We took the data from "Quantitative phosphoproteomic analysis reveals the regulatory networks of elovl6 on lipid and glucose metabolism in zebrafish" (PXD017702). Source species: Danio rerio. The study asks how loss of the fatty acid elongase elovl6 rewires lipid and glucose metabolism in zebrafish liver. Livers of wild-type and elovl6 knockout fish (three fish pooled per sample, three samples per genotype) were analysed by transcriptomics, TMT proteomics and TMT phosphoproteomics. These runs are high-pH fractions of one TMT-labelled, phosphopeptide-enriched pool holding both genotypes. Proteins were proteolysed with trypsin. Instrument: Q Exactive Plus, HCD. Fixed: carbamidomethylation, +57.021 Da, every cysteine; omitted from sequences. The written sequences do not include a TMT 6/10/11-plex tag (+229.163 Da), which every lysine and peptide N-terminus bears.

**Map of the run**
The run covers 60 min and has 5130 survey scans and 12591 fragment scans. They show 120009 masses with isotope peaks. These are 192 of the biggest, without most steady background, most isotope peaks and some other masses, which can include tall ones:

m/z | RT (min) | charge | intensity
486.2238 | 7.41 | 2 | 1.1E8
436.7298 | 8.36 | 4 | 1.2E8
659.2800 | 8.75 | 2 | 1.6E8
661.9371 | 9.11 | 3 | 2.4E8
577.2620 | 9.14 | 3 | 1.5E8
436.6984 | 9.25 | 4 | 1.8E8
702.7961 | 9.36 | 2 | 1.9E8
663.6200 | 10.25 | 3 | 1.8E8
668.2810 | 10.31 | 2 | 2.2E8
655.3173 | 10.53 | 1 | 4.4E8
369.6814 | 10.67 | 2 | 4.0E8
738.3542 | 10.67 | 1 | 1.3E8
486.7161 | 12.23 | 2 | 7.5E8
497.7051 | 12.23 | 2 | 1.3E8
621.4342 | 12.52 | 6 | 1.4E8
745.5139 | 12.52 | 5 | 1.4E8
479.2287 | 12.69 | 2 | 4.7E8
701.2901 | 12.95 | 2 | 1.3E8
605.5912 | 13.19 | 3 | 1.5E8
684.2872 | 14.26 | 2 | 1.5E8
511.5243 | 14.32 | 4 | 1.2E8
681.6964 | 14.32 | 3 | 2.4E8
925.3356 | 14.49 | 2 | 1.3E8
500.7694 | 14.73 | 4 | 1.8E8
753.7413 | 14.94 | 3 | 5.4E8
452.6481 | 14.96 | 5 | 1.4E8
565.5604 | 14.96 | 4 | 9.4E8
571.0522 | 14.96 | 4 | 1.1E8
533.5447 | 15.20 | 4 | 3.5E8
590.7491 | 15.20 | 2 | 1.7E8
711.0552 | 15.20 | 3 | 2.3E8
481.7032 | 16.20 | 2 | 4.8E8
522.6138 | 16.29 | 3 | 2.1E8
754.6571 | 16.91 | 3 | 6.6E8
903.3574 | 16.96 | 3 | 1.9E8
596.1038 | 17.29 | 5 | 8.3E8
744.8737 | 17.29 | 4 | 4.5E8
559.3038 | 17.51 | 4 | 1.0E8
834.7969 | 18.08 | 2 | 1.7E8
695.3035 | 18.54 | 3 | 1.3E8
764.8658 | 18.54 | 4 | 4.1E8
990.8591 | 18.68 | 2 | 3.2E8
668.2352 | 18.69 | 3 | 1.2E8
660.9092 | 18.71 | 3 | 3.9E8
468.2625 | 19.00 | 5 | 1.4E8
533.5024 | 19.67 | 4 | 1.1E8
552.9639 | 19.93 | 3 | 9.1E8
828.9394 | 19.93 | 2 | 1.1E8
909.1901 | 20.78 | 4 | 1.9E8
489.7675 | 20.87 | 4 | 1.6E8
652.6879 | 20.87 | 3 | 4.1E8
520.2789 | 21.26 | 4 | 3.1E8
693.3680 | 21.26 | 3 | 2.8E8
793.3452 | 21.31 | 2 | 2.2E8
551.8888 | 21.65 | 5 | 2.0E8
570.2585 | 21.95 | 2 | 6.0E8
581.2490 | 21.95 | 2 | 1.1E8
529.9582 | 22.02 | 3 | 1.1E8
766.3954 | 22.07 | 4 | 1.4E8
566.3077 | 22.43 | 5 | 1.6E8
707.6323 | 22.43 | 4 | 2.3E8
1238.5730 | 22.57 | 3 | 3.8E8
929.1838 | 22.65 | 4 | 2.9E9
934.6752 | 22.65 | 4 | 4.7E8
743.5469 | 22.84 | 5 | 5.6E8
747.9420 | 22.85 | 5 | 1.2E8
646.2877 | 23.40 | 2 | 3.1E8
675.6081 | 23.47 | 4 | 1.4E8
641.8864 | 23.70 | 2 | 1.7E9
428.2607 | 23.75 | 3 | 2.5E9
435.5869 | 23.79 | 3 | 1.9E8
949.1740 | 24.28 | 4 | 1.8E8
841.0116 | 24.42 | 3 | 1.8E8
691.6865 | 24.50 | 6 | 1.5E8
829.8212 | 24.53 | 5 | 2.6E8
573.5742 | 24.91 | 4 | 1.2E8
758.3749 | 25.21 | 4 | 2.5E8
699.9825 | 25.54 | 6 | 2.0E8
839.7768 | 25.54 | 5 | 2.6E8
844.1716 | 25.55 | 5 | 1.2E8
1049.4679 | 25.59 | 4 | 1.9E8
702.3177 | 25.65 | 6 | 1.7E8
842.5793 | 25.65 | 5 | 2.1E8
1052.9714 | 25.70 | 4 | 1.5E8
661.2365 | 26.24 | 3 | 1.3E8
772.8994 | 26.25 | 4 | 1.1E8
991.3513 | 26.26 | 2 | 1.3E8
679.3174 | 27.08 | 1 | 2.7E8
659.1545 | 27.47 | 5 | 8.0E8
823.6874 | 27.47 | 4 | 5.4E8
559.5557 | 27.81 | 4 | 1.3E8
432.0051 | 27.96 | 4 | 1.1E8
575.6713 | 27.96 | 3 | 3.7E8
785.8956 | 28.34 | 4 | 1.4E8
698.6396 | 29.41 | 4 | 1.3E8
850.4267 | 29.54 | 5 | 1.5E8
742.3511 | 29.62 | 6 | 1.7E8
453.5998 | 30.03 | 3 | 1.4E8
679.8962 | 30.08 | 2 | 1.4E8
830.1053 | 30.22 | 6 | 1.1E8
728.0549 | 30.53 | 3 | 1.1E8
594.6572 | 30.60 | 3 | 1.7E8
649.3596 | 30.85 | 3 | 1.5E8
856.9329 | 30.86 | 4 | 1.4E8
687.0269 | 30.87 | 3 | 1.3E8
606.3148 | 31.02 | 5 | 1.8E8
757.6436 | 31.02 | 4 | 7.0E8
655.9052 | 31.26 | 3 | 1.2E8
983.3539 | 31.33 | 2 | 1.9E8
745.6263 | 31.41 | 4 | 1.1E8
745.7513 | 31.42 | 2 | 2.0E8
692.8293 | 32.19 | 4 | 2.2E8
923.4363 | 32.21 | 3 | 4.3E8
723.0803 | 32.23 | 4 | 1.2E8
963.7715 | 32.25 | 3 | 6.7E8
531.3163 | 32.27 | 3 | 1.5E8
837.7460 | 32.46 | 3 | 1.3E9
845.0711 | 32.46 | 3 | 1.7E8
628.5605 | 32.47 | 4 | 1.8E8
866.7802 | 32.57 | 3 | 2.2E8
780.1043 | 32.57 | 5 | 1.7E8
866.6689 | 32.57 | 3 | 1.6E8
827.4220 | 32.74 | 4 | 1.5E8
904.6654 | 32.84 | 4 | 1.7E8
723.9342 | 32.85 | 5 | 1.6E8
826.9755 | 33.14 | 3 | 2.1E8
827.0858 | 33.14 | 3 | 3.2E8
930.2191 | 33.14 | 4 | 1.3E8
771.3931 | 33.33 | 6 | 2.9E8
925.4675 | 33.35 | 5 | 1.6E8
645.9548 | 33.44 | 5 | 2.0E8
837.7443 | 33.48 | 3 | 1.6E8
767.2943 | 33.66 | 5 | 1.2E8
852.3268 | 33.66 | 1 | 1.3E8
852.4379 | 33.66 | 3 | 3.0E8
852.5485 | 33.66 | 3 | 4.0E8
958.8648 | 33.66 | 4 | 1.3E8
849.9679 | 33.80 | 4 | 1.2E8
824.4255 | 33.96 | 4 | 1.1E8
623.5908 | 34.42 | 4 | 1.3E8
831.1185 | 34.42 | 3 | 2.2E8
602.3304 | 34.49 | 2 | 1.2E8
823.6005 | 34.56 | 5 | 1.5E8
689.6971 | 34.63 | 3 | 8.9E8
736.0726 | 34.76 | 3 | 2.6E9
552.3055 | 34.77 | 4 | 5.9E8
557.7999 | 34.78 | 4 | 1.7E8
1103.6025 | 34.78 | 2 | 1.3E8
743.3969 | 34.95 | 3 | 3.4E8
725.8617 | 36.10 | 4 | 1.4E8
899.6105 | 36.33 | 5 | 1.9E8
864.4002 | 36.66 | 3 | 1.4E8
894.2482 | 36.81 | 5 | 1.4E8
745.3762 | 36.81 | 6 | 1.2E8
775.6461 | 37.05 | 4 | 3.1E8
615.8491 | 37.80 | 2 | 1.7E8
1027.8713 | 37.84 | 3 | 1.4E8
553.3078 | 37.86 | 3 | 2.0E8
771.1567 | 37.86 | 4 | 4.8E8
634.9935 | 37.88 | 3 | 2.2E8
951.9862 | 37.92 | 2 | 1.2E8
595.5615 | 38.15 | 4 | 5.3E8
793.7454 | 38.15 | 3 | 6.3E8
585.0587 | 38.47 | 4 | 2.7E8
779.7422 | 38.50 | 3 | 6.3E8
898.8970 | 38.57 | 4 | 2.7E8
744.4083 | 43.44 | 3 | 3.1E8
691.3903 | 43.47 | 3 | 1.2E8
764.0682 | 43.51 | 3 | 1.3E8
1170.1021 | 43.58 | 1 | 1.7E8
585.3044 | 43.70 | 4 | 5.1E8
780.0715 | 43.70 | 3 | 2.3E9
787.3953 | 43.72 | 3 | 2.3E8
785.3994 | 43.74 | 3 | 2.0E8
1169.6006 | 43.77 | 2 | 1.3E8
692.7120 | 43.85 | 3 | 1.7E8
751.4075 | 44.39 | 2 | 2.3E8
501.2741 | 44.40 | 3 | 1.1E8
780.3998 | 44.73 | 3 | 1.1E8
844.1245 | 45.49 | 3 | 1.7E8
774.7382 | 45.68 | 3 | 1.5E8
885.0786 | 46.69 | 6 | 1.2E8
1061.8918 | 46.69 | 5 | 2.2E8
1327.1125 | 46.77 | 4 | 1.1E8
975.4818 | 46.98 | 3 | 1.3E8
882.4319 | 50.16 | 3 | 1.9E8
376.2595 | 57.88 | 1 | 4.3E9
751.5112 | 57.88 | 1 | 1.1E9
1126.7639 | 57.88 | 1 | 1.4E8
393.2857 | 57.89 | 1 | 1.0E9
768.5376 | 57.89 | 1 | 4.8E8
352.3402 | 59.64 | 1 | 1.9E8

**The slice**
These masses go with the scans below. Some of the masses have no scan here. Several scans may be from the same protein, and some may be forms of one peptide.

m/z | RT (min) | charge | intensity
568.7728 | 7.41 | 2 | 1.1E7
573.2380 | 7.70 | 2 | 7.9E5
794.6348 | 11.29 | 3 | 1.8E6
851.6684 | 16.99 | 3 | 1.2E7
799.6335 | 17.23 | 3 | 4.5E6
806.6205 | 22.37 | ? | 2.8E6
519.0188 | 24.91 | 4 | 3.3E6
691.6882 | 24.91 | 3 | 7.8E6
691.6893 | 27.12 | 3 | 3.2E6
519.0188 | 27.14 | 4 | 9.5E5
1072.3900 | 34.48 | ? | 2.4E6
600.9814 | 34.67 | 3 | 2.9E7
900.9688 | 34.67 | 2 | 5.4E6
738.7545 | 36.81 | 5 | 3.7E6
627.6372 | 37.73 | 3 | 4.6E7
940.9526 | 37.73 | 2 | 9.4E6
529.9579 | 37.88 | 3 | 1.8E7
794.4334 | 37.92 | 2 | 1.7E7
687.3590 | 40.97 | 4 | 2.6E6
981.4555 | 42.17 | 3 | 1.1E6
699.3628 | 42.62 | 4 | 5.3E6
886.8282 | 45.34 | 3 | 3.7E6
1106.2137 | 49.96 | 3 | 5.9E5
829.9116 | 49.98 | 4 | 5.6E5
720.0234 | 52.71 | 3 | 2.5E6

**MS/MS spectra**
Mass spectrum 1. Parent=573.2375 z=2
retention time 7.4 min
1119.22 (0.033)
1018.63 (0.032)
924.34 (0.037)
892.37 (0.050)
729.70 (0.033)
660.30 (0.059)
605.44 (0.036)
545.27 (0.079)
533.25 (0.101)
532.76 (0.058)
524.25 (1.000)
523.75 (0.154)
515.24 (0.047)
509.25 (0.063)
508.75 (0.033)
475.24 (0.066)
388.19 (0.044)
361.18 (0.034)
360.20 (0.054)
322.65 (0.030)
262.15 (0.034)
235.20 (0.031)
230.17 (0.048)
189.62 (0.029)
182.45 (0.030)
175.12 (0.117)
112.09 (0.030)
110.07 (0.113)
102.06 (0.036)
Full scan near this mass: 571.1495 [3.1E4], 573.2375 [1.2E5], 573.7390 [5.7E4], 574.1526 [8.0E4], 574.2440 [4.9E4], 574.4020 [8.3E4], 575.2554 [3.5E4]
Best match: AEDDGS[Phospho]SR, low
Ions assigned:
175.12	y1
262.15	y2
545.27	b3
660.30	b4
388.19	y4-H3PO4
524.25	parent-H3PO4++
102.06	immonium E
112.09	immonium R-NH3
230.17	cleaved tag

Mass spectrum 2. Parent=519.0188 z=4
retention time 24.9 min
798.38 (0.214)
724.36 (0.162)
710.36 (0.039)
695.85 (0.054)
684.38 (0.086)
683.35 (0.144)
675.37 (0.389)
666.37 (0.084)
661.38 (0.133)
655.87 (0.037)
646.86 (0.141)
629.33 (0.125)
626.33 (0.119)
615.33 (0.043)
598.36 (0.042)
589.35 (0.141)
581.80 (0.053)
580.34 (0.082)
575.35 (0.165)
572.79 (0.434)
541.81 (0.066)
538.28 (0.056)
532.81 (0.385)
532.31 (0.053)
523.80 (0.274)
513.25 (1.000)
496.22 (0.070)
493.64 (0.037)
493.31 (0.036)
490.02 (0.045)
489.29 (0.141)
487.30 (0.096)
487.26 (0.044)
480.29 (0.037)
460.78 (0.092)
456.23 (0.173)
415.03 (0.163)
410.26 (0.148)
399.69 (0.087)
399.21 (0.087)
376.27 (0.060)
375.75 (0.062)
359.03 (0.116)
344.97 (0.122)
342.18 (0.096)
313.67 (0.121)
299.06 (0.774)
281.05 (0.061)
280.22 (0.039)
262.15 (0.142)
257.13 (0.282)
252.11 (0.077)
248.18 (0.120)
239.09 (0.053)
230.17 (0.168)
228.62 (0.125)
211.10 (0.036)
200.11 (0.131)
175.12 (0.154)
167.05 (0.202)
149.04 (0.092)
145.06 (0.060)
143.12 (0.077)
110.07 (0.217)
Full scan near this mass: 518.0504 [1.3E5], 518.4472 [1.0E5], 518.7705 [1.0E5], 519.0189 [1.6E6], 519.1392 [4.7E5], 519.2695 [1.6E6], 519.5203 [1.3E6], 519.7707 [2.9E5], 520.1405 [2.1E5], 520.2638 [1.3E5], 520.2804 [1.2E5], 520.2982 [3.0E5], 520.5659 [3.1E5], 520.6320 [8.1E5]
Best match: KYS[Phospho]TGSLN[Deamidated]GLGGHSR, high
Ions assigned:
175.12	y1
262.15	y2
399.21	y3
200.11	y3++
456.23	y4
228.62	y4++
513.25	y5
257.13	y5++
626.33	y6
313.67	y6++
683.35	y7
342.18	y7++
798.38	y8
399.69	y8++
375.75	b2++
538.28	b5++
581.80	b6++
695.85	b8++
724.36	b9++
410.26	b3-H3PO4++
460.78	b4-H3PO4++
489.29	b5-H3PO4++
532.81	b6-H3PO4++
572.79	b6-H2O++
589.35	b7-H3PO4++
629.33	b7-H2O++
646.86	b8-H3PO4++
675.37	b9-H3PO4++
145.06	internal-GS
252.11	internal-GGH
110.07	immonium H
230.17	cleaved tag

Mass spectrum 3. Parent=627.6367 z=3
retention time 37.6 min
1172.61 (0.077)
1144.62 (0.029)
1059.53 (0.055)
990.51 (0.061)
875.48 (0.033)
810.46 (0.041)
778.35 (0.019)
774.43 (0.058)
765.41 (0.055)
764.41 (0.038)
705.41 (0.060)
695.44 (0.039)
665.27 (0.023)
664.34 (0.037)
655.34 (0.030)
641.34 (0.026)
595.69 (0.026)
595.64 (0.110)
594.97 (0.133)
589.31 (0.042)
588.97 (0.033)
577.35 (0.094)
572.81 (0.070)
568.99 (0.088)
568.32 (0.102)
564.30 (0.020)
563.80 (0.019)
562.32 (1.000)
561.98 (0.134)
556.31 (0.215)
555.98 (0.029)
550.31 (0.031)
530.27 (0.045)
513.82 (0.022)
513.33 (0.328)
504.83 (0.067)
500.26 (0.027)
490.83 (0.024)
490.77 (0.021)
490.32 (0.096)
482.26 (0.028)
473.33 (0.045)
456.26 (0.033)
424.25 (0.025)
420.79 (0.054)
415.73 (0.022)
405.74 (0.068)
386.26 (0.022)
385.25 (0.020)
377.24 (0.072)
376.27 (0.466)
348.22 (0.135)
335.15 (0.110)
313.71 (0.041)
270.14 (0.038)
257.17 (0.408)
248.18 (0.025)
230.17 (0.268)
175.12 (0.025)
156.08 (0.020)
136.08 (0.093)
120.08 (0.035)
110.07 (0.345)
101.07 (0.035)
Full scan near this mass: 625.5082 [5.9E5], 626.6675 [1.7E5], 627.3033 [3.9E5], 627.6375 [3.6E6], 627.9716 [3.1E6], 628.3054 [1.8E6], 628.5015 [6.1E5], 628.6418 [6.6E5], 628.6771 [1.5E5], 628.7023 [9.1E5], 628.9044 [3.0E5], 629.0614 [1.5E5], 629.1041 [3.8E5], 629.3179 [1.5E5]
Best match: FLSQS[Phospho]TDS[Phospho]LHK, high
Ions assigned:
376.27	y1
513.33	y2
257.17	y2++
313.71	y3++
377.24	b1
490.32	b2
577.35	b3
705.41	b4
695.44	y4-H3PO4
348.22	y4-H3PO4++
810.46	y5-H3PO4
405.74	y5-H3PO4++
456.26	y6-H3PO4++
774.43	b5-H3PO4
875.48	b6-H3PO4
990.51	b7-H3PO4
594.97	parent-H3PO4+++
101.07	immonium Q
110.07	immonium H
120.08	immonium F
230.17	cleaved tag

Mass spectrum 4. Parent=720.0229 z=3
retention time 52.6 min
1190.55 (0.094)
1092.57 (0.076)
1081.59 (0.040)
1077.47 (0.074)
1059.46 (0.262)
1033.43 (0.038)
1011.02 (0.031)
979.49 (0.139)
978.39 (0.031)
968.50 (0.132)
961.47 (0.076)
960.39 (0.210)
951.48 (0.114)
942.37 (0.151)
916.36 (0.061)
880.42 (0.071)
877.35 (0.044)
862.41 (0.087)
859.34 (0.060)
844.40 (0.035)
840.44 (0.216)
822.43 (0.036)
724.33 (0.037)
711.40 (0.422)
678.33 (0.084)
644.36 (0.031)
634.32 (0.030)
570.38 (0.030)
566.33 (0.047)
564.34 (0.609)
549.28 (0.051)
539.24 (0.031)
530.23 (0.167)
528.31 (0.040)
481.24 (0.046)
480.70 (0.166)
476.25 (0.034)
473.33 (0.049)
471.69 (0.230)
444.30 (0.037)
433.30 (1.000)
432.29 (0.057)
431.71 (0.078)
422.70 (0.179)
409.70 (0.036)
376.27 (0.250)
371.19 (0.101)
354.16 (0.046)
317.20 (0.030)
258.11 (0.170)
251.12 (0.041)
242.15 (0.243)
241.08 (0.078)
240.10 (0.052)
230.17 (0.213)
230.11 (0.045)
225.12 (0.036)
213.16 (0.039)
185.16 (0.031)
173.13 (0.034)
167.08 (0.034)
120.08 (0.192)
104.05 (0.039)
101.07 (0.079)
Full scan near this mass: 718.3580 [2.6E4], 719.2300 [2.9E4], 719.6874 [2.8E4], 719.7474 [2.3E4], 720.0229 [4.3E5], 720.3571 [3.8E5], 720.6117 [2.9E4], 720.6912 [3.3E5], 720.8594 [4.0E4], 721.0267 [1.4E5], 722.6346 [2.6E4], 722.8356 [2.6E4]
Best match: SYS[Phospho]ETTVLQEFMGK, high
Ions assigned:
376.27	y1
433.30	y2
564.34	y3
711.40	y4
840.44	y5
968.50	y6
1081.59	y7
317.20	b1
877.35	b5
978.39	b6
1077.47	b7
1190.55	b8
822.43	y5-H2O
951.48	y6-NH3
549.28	b3-H3PO4
678.33	b4-H3PO4
859.34	b5-H2O
880.42	b6-H3PO4
960.39	b6-H2O
979.49	b7-H3PO4
1059.46	b7-H2O
1092.57	b8-H3PO4
185.16	internal-VL-CO
213.16	internal-VL
230.11	internal-QE-CO
240.10	internal-QE-H2O
242.15	internal-LQ
258.11	internal-QE
371.19	internal-LQE
101.07	immonium Q
104.05	immonium M
120.08	immonium F
230.17	cleaved tag

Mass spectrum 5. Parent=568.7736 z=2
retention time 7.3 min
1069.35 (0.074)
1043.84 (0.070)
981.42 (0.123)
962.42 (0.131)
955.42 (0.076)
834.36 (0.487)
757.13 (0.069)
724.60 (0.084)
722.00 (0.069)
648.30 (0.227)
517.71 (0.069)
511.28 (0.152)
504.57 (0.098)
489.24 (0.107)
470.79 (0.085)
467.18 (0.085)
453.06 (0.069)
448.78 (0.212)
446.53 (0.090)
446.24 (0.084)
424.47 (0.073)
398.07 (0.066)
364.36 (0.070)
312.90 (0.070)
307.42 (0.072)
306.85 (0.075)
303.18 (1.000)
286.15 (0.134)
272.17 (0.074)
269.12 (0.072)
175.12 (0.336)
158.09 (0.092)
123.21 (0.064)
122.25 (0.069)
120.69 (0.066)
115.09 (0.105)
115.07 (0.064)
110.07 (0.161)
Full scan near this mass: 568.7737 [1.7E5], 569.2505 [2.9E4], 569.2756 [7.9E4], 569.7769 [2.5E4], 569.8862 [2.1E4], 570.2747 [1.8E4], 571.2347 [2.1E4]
Best match: SESDADQR, low
Ions assigned:
175.12	y1
303.18	y2
489.24	y4
446.24	b2
648.30	b4
834.36	b6
962.42	b7
158.09	y1-NH3
286.15	y2-NH3

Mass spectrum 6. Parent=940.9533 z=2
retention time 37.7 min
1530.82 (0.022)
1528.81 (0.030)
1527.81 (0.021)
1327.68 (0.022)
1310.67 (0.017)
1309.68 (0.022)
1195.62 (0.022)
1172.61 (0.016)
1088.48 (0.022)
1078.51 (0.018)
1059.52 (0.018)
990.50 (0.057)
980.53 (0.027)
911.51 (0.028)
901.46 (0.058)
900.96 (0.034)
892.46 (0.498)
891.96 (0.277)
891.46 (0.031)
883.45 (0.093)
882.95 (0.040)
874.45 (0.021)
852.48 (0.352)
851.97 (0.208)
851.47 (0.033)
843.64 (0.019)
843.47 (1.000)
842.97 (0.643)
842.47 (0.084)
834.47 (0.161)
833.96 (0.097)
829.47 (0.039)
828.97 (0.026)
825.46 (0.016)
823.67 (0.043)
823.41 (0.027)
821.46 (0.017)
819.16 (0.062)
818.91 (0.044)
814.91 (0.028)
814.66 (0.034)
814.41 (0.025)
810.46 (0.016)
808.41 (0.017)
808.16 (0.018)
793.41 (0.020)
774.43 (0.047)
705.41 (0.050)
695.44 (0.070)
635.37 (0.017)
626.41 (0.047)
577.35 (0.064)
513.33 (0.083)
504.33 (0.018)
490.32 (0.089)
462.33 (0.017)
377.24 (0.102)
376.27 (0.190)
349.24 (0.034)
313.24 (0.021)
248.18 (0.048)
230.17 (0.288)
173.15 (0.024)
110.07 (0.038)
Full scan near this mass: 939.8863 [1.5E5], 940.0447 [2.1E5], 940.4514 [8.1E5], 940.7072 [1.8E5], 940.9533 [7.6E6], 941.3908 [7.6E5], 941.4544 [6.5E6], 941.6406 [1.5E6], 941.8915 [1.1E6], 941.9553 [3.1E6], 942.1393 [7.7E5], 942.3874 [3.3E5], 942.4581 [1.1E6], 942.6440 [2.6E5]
The same neutral mass as scan 3, at another charge and at about the same time. Recurring here: that scan's b1, b2, b3, b4, y1 and y2.
Best match: FLSQS[Phospho]TDS[Phospho]LHK, very high
Ions assigned:
376.27	y1
513.33	y2
626.41	y3
793.41	y4
377.24	b1
490.32	b2
577.35	b3
705.41	b4
1088.48	b7
695.44	y4-H3PO4
810.46	y5-H3PO4
911.51	y6-H3PO4
1078.51	y7-H3PO4
774.43	b5-H3PO4
990.50	b7-H3PO4
349.24	a1
462.33	a2
891.96	parent-H3PO4++
110.07	immonium H
230.17	cleaved tag
892.46	parent-H3PO4++ M+1

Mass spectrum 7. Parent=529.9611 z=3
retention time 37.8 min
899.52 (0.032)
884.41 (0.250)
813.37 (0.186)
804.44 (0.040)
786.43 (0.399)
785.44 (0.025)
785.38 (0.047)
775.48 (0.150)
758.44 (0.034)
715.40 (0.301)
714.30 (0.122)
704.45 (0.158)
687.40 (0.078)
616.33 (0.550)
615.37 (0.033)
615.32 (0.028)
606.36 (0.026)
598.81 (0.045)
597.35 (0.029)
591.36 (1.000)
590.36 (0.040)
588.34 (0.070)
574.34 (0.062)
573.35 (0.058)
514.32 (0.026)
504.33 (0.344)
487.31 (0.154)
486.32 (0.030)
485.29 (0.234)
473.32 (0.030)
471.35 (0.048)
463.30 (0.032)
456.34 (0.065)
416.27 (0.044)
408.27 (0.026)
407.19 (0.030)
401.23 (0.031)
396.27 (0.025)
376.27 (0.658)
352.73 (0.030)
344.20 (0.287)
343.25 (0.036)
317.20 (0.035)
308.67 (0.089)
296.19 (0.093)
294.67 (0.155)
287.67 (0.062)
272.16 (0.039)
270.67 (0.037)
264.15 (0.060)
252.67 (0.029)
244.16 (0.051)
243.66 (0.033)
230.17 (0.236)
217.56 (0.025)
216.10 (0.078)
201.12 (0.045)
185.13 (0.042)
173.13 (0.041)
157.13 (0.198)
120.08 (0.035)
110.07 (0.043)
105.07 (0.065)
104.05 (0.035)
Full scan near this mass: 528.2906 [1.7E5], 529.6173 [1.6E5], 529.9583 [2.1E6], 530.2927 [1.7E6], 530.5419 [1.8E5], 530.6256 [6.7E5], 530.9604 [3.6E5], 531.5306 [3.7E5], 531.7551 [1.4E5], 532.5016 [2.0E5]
Best match: SVS[Phospho]MVAISQK, high
Ions assigned:
376.27	y1
504.33	y2
252.67	y2++
591.36	y3
296.19	y3++
704.45	y4
352.73	y4++
775.48	y5
317.20	b1
416.27	b2
714.30	b4
813.37	b5
884.41	b6
486.32	y2-H2O
487.31	y2-NH3
244.16	y2-NH3++
573.35	y3-H2O
574.34	y3-NH3
287.67	y3-NH3++
485.29	b3-H3PO4
616.33	b4-H3PO4
715.40	b5-H3PO4
786.43	b6-H3PO4
899.52	b7-H3PO4
785.38	a5
157.13	internal-AI-CO
173.13	internal-IS-CO
185.13	internal-AI
201.12	internal-IS
216.10	internal-SQ
272.16	internal-AIS
104.05	immonium M
230.17	cleaved tag

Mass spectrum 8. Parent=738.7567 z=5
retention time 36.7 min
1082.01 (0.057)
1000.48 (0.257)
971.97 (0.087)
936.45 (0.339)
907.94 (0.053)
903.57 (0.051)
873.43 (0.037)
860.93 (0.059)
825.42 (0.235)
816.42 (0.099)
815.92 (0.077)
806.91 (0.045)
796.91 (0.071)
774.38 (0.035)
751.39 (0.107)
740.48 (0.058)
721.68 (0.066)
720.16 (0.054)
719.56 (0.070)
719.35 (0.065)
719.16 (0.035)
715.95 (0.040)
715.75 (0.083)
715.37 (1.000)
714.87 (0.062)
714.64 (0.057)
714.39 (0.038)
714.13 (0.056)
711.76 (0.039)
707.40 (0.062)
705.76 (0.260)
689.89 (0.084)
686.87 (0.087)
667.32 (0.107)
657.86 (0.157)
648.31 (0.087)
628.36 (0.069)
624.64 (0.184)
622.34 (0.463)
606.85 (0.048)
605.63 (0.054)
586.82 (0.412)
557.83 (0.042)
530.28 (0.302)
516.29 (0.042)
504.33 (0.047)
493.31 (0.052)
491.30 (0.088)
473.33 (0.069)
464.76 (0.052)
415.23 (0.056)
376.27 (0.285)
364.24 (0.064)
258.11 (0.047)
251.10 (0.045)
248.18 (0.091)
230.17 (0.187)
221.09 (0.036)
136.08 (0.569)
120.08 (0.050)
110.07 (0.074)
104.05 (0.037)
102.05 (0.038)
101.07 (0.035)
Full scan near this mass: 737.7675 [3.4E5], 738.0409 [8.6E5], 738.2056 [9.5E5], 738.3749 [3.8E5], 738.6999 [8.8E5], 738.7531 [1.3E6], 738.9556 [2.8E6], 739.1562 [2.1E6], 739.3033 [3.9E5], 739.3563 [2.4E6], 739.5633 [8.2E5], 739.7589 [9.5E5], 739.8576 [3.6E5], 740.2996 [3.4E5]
Best match: RPMGSLGMLAADYGAGS[Phospho]DEEEEEKHDK, very high
Ions assigned:
376.27	y1
491.30	y2
628.36	y3
493.31	y4++
557.83	y5++
686.87	y7++
751.39	y8++
815.92	y9++
873.43	y10++
464.76	b7++
530.28	b8++
586.82	b9++
622.34	b10++
657.86	b11++
715.37	b12++
796.91	b13++
825.42	b14++
860.93	b15++
806.91	y9-H2O++
907.94	y11-H3PO4++
936.45	y12-H3PO4++
971.97	y13-H3PO4++
1000.48	y14-H3PO4++
1082.01	y15-H3PO4++
816.42	b14-H2O++
719.16	parent-H3PO4^5
221.09	internal-YG
258.11	internal-AAD
102.05	immonium E
104.05	immonium M
110.07	immonium H
136.08	immonium Y
230.17	cleaved tag

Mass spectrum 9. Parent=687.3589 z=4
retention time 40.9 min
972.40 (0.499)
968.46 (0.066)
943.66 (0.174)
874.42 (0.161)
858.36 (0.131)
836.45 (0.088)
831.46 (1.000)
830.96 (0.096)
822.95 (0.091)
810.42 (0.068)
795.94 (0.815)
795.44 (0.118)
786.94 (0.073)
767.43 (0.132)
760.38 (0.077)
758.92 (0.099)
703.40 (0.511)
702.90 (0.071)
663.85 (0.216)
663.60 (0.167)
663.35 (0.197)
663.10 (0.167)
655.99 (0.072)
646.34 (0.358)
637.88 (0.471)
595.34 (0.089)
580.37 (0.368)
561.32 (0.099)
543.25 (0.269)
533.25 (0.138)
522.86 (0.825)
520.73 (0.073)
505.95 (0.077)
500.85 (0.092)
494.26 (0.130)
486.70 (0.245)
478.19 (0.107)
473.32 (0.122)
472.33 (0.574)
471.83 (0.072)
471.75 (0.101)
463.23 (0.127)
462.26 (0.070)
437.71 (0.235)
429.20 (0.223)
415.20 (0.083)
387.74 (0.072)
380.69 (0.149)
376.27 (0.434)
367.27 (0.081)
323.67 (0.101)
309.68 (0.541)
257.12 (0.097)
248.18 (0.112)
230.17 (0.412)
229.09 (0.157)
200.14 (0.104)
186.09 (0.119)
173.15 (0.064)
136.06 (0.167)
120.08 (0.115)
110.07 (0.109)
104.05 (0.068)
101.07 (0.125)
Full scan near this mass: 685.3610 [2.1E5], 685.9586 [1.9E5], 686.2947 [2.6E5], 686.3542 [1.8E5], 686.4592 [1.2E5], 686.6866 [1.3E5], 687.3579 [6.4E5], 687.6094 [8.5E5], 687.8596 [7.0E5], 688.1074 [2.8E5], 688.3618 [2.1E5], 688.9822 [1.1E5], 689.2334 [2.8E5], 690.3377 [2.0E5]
Best match: SM[Oxidation]S[Phospho]INNIAGQMDDTPLKK, moderate; else S[Phospho]M[Oxidation]SINNIAGQMDDTPLKK, very low
The fragments leave the site open.
Ions assigned under the best match:
376.27	y1
367.27	y2++
943.66	y4
472.33	y4++
522.86	y5++
580.37	y6++
637.88	y7++
703.40	y8++
767.43	y9++
795.94	y10++
831.46	y11++
858.36	b5
972.40	b6
758.92	y9-NH3++
786.94	y10-H2O++
822.95	y11-NH3++
533.25	b3-H3PO4
646.34	b4-H3PO4
760.38	b5-H3PO4
874.42	b6-H3PO4
186.09	internal-GQ
229.09	internal-NN
257.12	internal-AGQ
101.07	immonium Q
104.05	immonium M
230.17	cleaved tag

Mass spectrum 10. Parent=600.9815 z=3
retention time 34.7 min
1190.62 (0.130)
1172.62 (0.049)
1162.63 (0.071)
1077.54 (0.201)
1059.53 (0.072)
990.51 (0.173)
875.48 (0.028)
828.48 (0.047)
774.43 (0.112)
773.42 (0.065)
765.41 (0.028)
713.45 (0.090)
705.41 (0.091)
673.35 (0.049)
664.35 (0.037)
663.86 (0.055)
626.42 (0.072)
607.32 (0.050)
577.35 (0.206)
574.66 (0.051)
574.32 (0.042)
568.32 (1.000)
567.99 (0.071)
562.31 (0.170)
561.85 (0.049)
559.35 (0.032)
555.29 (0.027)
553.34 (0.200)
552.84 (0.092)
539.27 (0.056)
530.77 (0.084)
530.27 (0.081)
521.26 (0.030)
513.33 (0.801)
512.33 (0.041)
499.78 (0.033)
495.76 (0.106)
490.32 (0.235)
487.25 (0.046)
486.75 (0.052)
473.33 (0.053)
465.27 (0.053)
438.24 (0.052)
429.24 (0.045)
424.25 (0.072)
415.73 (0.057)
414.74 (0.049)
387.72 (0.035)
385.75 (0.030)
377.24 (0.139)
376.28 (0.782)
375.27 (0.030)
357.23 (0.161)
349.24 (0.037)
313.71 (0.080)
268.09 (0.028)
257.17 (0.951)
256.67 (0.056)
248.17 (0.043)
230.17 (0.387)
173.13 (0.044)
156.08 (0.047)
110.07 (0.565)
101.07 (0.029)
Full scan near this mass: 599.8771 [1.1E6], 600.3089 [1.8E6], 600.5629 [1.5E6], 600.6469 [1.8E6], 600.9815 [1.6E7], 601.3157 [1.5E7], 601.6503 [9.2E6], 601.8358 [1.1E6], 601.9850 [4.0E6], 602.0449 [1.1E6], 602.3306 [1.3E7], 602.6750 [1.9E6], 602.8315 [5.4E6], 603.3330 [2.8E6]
Against scan 3, this peptide measures about 79.97 Da lighter. Recurring here: scan 3's b1, b2, b3, b4, y1, y2, y2++ and y3++.
Best match: FLSQS[Phospho]TDSLHK, very high
Ions assigned:
376.28	y1
513.33	y2
257.17	y2++
626.42	y3
313.71	y3++
713.45	y4
357.23	y4++
828.48	y5
414.74	y5++
465.27	y6++
377.24	b1
490.32	b2
577.35	b3
705.41	b4
499.78	y7-H3PO4++
607.32	y9-H3PO4++
663.86	y10-H3PO4++
559.35	b3-H2O
774.43	b5-H3PO4
875.48	b6-H3PO4
990.51	b7-H3PO4
1077.54	b8-H3PO4
1190.62	b9-H3PO4
664.35	b10-H3PO4++
349.24	a1
568.32	parent-H3PO4+++
101.07	immonium Q
110.07	immonium H
230.17	cleaved tag

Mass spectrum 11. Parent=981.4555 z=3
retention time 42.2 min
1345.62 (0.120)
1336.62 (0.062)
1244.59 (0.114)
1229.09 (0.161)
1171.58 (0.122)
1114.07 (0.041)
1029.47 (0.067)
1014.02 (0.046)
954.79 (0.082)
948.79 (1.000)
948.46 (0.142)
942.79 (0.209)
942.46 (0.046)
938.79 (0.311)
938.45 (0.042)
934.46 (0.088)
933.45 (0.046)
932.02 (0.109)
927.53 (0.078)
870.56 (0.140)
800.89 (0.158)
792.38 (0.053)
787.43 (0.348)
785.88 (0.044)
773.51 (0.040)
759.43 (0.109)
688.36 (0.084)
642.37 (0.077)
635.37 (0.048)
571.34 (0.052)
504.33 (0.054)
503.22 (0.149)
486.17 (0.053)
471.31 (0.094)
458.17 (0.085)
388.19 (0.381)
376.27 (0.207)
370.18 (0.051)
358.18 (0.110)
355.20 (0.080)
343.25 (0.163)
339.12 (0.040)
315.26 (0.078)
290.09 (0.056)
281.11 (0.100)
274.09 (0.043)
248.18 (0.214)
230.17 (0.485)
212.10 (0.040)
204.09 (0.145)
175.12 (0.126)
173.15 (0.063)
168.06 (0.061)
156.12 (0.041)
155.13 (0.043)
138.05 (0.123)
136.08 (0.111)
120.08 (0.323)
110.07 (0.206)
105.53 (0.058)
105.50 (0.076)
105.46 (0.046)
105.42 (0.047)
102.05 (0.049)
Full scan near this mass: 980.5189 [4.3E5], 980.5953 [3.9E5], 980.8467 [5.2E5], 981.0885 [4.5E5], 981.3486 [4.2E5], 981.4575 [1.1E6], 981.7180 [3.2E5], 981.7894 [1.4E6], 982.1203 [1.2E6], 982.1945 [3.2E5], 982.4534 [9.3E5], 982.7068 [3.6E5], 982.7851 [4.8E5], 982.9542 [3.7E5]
Best match: LQCGVPNMDYVYKAEDDGSS[Phospho]R, moderate; else LQCGVPNMDYVYKAEDDGS[Phospho]SR, very low
The fragments leave the site open.
Ions assigned under the best match:
175.12	y1
486.17	y4
343.25	b1
471.31	b2
688.36	b4
787.43	b5
1244.59	b9
1014.02	b13++
1114.07	b15++
1171.58	b16++
1229.09	b17++
388.19	y4-H3PO4
503.22	y5-H3PO4
800.89	y12-H3PO4++
1029.47	y16-H3PO4++
315.26	a1
759.43	a5
948.79	parent-H3PO4+++
212.10	internal-PN
458.17	internal-PNMD
102.05	immonium E
136.08	immonium Y
230.17	cleaved tag

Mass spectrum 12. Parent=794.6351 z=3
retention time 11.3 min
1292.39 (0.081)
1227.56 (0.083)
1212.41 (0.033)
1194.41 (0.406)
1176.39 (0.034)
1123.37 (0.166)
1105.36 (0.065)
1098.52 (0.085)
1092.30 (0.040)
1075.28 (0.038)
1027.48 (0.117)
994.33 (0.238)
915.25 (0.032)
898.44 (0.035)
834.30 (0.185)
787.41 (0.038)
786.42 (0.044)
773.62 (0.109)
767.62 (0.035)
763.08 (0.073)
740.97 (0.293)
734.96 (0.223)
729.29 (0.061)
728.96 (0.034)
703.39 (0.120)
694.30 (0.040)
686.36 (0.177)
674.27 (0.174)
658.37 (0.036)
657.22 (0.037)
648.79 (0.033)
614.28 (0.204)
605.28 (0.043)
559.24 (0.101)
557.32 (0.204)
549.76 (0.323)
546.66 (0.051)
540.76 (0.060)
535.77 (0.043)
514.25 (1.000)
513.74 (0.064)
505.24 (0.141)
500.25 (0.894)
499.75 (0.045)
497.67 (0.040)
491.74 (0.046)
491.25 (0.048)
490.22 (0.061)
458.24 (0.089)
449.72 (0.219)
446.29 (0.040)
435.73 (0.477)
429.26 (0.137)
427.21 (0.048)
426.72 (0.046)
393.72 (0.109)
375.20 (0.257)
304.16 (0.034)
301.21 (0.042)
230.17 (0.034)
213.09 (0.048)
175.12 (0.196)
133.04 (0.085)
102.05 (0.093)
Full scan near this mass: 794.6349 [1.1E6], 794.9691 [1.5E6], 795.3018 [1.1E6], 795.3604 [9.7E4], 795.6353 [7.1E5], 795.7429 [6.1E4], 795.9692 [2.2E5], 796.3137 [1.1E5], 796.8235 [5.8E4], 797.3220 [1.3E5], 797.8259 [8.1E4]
Best match: AQQEMEEAECCES[Phospho]DAER with an M+1 precursor, high
Ions assigned:
175.12	y1
304.16	y2
375.20	y3
490.22	y4
657.22	y5
301.21	b1
429.26	b2
557.32	b3
686.36	b4
559.24	y5-H3PO4
658.37	a4
102.05	immonium E
133.04	immonium C(cam)
230.17	cleaved tag

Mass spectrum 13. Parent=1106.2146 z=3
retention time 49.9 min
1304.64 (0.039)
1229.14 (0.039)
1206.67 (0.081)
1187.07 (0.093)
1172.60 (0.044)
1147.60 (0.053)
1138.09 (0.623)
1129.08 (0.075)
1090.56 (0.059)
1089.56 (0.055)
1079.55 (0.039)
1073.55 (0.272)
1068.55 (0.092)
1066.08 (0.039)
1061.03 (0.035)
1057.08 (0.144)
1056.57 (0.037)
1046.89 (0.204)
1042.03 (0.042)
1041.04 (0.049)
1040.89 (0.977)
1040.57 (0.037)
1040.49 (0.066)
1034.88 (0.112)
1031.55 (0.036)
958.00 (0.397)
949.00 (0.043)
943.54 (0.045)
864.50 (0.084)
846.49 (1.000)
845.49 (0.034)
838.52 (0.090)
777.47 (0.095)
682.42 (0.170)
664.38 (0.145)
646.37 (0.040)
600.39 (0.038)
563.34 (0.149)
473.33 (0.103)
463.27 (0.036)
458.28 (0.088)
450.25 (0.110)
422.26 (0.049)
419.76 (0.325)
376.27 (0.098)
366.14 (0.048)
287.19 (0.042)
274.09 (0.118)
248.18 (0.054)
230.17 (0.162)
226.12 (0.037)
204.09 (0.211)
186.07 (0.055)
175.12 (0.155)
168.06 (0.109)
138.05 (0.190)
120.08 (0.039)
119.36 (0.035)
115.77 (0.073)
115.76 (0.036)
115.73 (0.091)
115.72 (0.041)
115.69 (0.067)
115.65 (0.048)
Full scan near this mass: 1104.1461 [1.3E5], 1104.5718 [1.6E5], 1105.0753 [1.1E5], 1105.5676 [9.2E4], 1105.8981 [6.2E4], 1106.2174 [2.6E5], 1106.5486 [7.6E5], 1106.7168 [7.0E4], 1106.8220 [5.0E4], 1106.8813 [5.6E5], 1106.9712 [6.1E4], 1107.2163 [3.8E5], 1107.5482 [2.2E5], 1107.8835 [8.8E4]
Best match: GYLTLS[Phospho]PPPS[Phospho]PQSASSYLQDRPPLSIR, high
Ions assigned:
175.12	y1
682.42	y6
838.52	y7
419.76	y7++
958.00	y17++
1187.07	y21++
287.19	b1
450.25	b2
563.34	b3
664.38	b4
777.47	b5
949.00	y17-H2O++
1041.04	y19-H3PO4++
1089.56	y20-H3PO4++
1138.09	y21-H3PO4++
646.37	b4-H2O
846.49	b6-H3PO4
943.54	b7-H3PO4
1304.64	b10-H3PO4
422.26	a2
1073.55	parent-H3PO4+++
226.12	internal-PQ
230.17	cleaved tag

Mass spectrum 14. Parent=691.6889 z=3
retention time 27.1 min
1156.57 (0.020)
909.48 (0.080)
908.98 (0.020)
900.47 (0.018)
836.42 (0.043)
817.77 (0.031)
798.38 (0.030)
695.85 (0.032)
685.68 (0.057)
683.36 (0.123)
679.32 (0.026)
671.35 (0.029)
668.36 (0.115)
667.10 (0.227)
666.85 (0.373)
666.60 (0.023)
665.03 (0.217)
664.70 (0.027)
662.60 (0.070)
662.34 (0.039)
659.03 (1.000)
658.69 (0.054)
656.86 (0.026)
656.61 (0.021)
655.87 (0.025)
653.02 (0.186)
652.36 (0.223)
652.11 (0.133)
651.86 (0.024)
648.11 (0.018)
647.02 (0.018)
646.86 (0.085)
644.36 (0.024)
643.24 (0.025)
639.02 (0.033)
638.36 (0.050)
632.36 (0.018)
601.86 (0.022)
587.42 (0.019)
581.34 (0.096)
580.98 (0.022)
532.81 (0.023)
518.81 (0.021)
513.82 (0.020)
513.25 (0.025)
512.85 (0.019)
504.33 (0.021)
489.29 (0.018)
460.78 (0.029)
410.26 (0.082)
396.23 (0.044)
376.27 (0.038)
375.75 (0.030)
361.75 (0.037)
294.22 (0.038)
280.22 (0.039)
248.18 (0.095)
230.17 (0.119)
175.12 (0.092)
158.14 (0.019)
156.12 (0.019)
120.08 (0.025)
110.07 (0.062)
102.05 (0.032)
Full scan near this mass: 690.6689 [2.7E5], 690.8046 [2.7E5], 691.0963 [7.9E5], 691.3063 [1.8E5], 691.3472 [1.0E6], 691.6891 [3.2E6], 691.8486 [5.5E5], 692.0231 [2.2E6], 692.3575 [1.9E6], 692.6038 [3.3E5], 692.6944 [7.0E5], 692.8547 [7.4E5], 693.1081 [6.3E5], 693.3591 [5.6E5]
Same neutral mass as scan 2, in a different charge state, but 2 min later. A modification may sit on another residue here, which would move the fragments between the two sites. Recurring here: scan 2's b2++, b8++, y1, y5, y7 and y8.
Best match: KYST[Phospho]GSLN[Deamidated]GLGGHSR, high
Ions assigned:
175.12	y1
513.25	y5
683.36	y7
798.38	y8
587.42	b1
294.22	b1++
375.75	b2++
695.85	b8++
410.26	b3-H2O++
460.78	b4-H3PO4++
489.29	b5-H3PO4++
532.81	b6-H3PO4++
646.86	b8-H3PO4++
659.03	parent-H3PO4+++
685.68	parent-H2O+++
110.07	immonium H
230.17	cleaved tag

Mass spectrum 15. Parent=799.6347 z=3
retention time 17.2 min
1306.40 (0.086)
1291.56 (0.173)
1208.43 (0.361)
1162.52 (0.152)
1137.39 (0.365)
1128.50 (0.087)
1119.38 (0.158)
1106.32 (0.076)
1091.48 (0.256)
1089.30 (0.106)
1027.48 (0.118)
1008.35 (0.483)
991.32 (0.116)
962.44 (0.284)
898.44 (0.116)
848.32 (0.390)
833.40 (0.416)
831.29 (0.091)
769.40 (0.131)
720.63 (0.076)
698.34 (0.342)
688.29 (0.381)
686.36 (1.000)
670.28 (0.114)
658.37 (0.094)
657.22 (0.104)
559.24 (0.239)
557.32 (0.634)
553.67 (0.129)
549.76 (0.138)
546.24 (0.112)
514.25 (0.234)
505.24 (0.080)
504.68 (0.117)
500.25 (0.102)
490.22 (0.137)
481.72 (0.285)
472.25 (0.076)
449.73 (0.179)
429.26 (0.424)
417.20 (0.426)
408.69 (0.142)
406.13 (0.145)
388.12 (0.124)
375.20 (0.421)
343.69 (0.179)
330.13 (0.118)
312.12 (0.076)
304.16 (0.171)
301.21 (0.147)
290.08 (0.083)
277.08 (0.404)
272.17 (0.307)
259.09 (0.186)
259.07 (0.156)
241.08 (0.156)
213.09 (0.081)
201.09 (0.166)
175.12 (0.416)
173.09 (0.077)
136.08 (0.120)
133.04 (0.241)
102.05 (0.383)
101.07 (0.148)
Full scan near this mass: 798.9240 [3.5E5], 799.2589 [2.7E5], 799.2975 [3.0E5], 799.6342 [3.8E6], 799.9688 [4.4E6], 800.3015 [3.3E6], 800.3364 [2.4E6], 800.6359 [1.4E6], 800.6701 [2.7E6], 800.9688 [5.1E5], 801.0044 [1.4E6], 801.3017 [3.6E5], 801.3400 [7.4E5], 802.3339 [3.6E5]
Best match: AQQEM[Oxidation]EEAECCES[Phospho]DAER, very high
Ions assigned:
175.12	y1
304.16	y2
375.20	y3
490.22	y4
657.22	y5
1106.32	y8
553.67	y8++
1306.40	y10
301.21	b1
429.26	b2
557.32	b3
686.36	b4
833.40	b5
962.44	b6
1091.48	b7
1162.52	b8
1291.56	b9
559.24	y5-H3PO4
688.29	y6-H3PO4
848.32	y7-H3PO4
1008.35	y8-H3PO4
1089.30	y8-NH3
504.68	y8-H3PO4++
1137.39	y9-H3PO4
1208.43	y10-H3PO4
769.40	b5-CH4SO
898.44	b6-CH4SO
1027.48	b7-CH4SO
658.37	a4
173.09	internal-EA-CO
201.09	internal-EA
241.08	internal-EE-H2O
259.07	internal-EM[Oxidation]-H2O
259.09	internal-EE
277.08	internal-EM[Oxidation]
290.08	internal-EC
312.12	internal-EEA-H2O
330.13	internal-EEA
388.12	internal-EM[Oxidation]E-H2O
406.13	internal-EM[Oxidation]E
101.07	immonium Q
102.05	immonium E
133.04	immonium C(cam)

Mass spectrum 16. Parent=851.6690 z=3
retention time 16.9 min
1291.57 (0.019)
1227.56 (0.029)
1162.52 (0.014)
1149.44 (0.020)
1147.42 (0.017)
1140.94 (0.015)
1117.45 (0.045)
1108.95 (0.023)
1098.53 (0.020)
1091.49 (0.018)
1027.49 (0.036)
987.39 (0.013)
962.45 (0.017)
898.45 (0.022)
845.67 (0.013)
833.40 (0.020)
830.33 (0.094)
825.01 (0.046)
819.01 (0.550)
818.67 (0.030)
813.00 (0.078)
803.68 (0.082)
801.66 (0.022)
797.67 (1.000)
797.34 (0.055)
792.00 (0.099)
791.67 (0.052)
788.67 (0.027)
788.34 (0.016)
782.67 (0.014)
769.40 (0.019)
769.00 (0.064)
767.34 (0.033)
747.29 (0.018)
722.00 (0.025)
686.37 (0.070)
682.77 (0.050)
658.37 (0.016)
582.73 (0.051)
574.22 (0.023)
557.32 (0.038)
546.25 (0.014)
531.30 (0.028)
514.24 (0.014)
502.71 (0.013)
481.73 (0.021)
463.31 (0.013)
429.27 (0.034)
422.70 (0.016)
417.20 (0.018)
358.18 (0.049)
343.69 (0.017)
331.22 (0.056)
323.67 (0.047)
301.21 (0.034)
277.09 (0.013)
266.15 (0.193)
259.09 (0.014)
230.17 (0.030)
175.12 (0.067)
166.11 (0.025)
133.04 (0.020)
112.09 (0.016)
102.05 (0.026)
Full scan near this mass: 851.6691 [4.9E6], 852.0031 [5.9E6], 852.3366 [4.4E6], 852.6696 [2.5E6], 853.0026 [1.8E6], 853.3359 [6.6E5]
Compared with scan 15, the neutral mass is about 156.10 Da heavier. The peaks in common include that scan's b3, b4, b5, b6, b7, b8, b9 and y1. Moved by the same mass: scan 15's y3 to 531.30 (y4 here).
Best match: AQQEM[Oxidation]EEAECCES[Phospho]DAERR, very high
Ions assigned:
175.12	y1
331.22	y2
166.11	y2++
531.30	y4
266.15	y4++
323.67	y5++
301.21	b1
429.27	b2
557.32	b3
686.37	b4
833.40	b5
962.45	b6
1091.49	b7
1162.52	b8
1291.57	b9
358.18	y6-H3PO4++
422.70	y7-H3PO4++
502.71	y8-H3PO4++
582.73	y9-H3PO4++
682.77	y11-H3PO4++
747.29	y12-H3PO4++
769.40	b5-CH4SO
898.45	b6-CH4SO
1027.49	b7-CH4SO
1098.53	b8-CH4SO
1227.56	b9-CH4SO
1140.94	b17-H3PO4++
658.37	a4
819.01	parent-H3PO4+++
830.33	parent-CH4SO+++
845.67	parent-H2O+++
102.05	immonium E
112.09	immonium R-NH3
133.04	immonium C(cam)
230.17	cleaved tag

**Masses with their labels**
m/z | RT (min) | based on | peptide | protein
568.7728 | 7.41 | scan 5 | SESDADQR (uncertain) | cfi, if the peptide is right
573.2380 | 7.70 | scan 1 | AEDDGS[Phospho]SR (uncertain) | cfi, if the peptide is right
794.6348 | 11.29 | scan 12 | AQQEMEEAECCES[Phospho]DAER with an M+1 precursor | abcb11b
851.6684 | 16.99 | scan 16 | AQQEM[Oxidation]EEAECCES[Phospho]DAERR | abcb11b
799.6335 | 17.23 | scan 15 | AQQEM[Oxidation]EEAECCES[Phospho]DAER | abcb11b
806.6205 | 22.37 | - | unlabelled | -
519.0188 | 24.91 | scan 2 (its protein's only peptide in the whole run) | KYS[Phospho]TGSLN[Deamidated]GLGGHSR | phldb2a (rests on one peptide)
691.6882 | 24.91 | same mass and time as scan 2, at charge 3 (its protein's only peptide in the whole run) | KYS[Phospho]TGSLN[Deamidated]GLGGHSR | phldb2a (rests on one peptide)
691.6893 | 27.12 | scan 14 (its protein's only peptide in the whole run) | KYST[Phospho]GSLN[Deamidated]GLGGHSR | phldb2a (rests on one peptide)
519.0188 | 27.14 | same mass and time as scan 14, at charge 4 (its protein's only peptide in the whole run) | KYST[Phospho]GSLN[Deamidated]GLGGHSR | phldb2a (rests on one peptide)
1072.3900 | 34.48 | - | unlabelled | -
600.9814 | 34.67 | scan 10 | FLSQS[Phospho]TDSLHK | akap13
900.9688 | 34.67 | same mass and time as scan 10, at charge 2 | FLSQS[Phospho]TDSLHK | akap13
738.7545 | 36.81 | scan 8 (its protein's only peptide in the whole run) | RPMGSLGMLAADYGAGS[Phospho]DEEEEEKHDK | rbm6 (rests on one peptide)
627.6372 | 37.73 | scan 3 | FLSQS[Phospho]TDS[Phospho]LHK | akap13
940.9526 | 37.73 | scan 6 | FLSQS[Phospho]TDS[Phospho]LHK | akap13
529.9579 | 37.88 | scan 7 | SVS[Phospho]MVAISQK | akap13
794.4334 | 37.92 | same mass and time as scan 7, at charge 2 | SVS[Phospho]MVAISQK | akap13
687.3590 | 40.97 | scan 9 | SM[Oxidation]S[Phospho]INNIAGQMDDTPLKK (site uncertain) | akap13
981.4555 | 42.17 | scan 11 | LQCGVPNMDYVYKAEDDGSS[Phospho]R (site uncertain) | cfi
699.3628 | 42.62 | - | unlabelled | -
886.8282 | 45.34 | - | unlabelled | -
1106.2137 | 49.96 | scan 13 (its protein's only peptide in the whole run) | GYLTLS[Phospho]PPPS[Phospho]PQSASSYLQDRPPLSIR | phldb2a (rests on one peptide)
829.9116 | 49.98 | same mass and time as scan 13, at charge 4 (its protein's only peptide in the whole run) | GYLTLS[Phospho]PPPS[Phospho]PQSASSYLQDRPPLSIR | phldb2a (rests on one peptide)
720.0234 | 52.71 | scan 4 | SYS[Phospho]ETTVLQEFMGK | abcb11b

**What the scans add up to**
- Scans 2, 13 and 14: 2 peptides of Pleckstrin homology-like domain family B member 2 isoform X1 (phldb2a, A0AC58GN56). These scans cover residues 193-219 and 333-347 of its 1212 residues.
- Scans 3, 6, 7, 9 and 10: 3 peptides of A-kinase anchor protein 13 isoform X1 (akap13, A0A8M3AWE0). These scans cover residues 1403-1412 and 1652-1680 of its 2553 residues.
- Scans 4, 12, 15 and 16: 3 peptides of Bile salt export pump (abcb11b, A0A8M1RNN7). These scans cover residues 679-696 and 739-752 of its 1348 residues.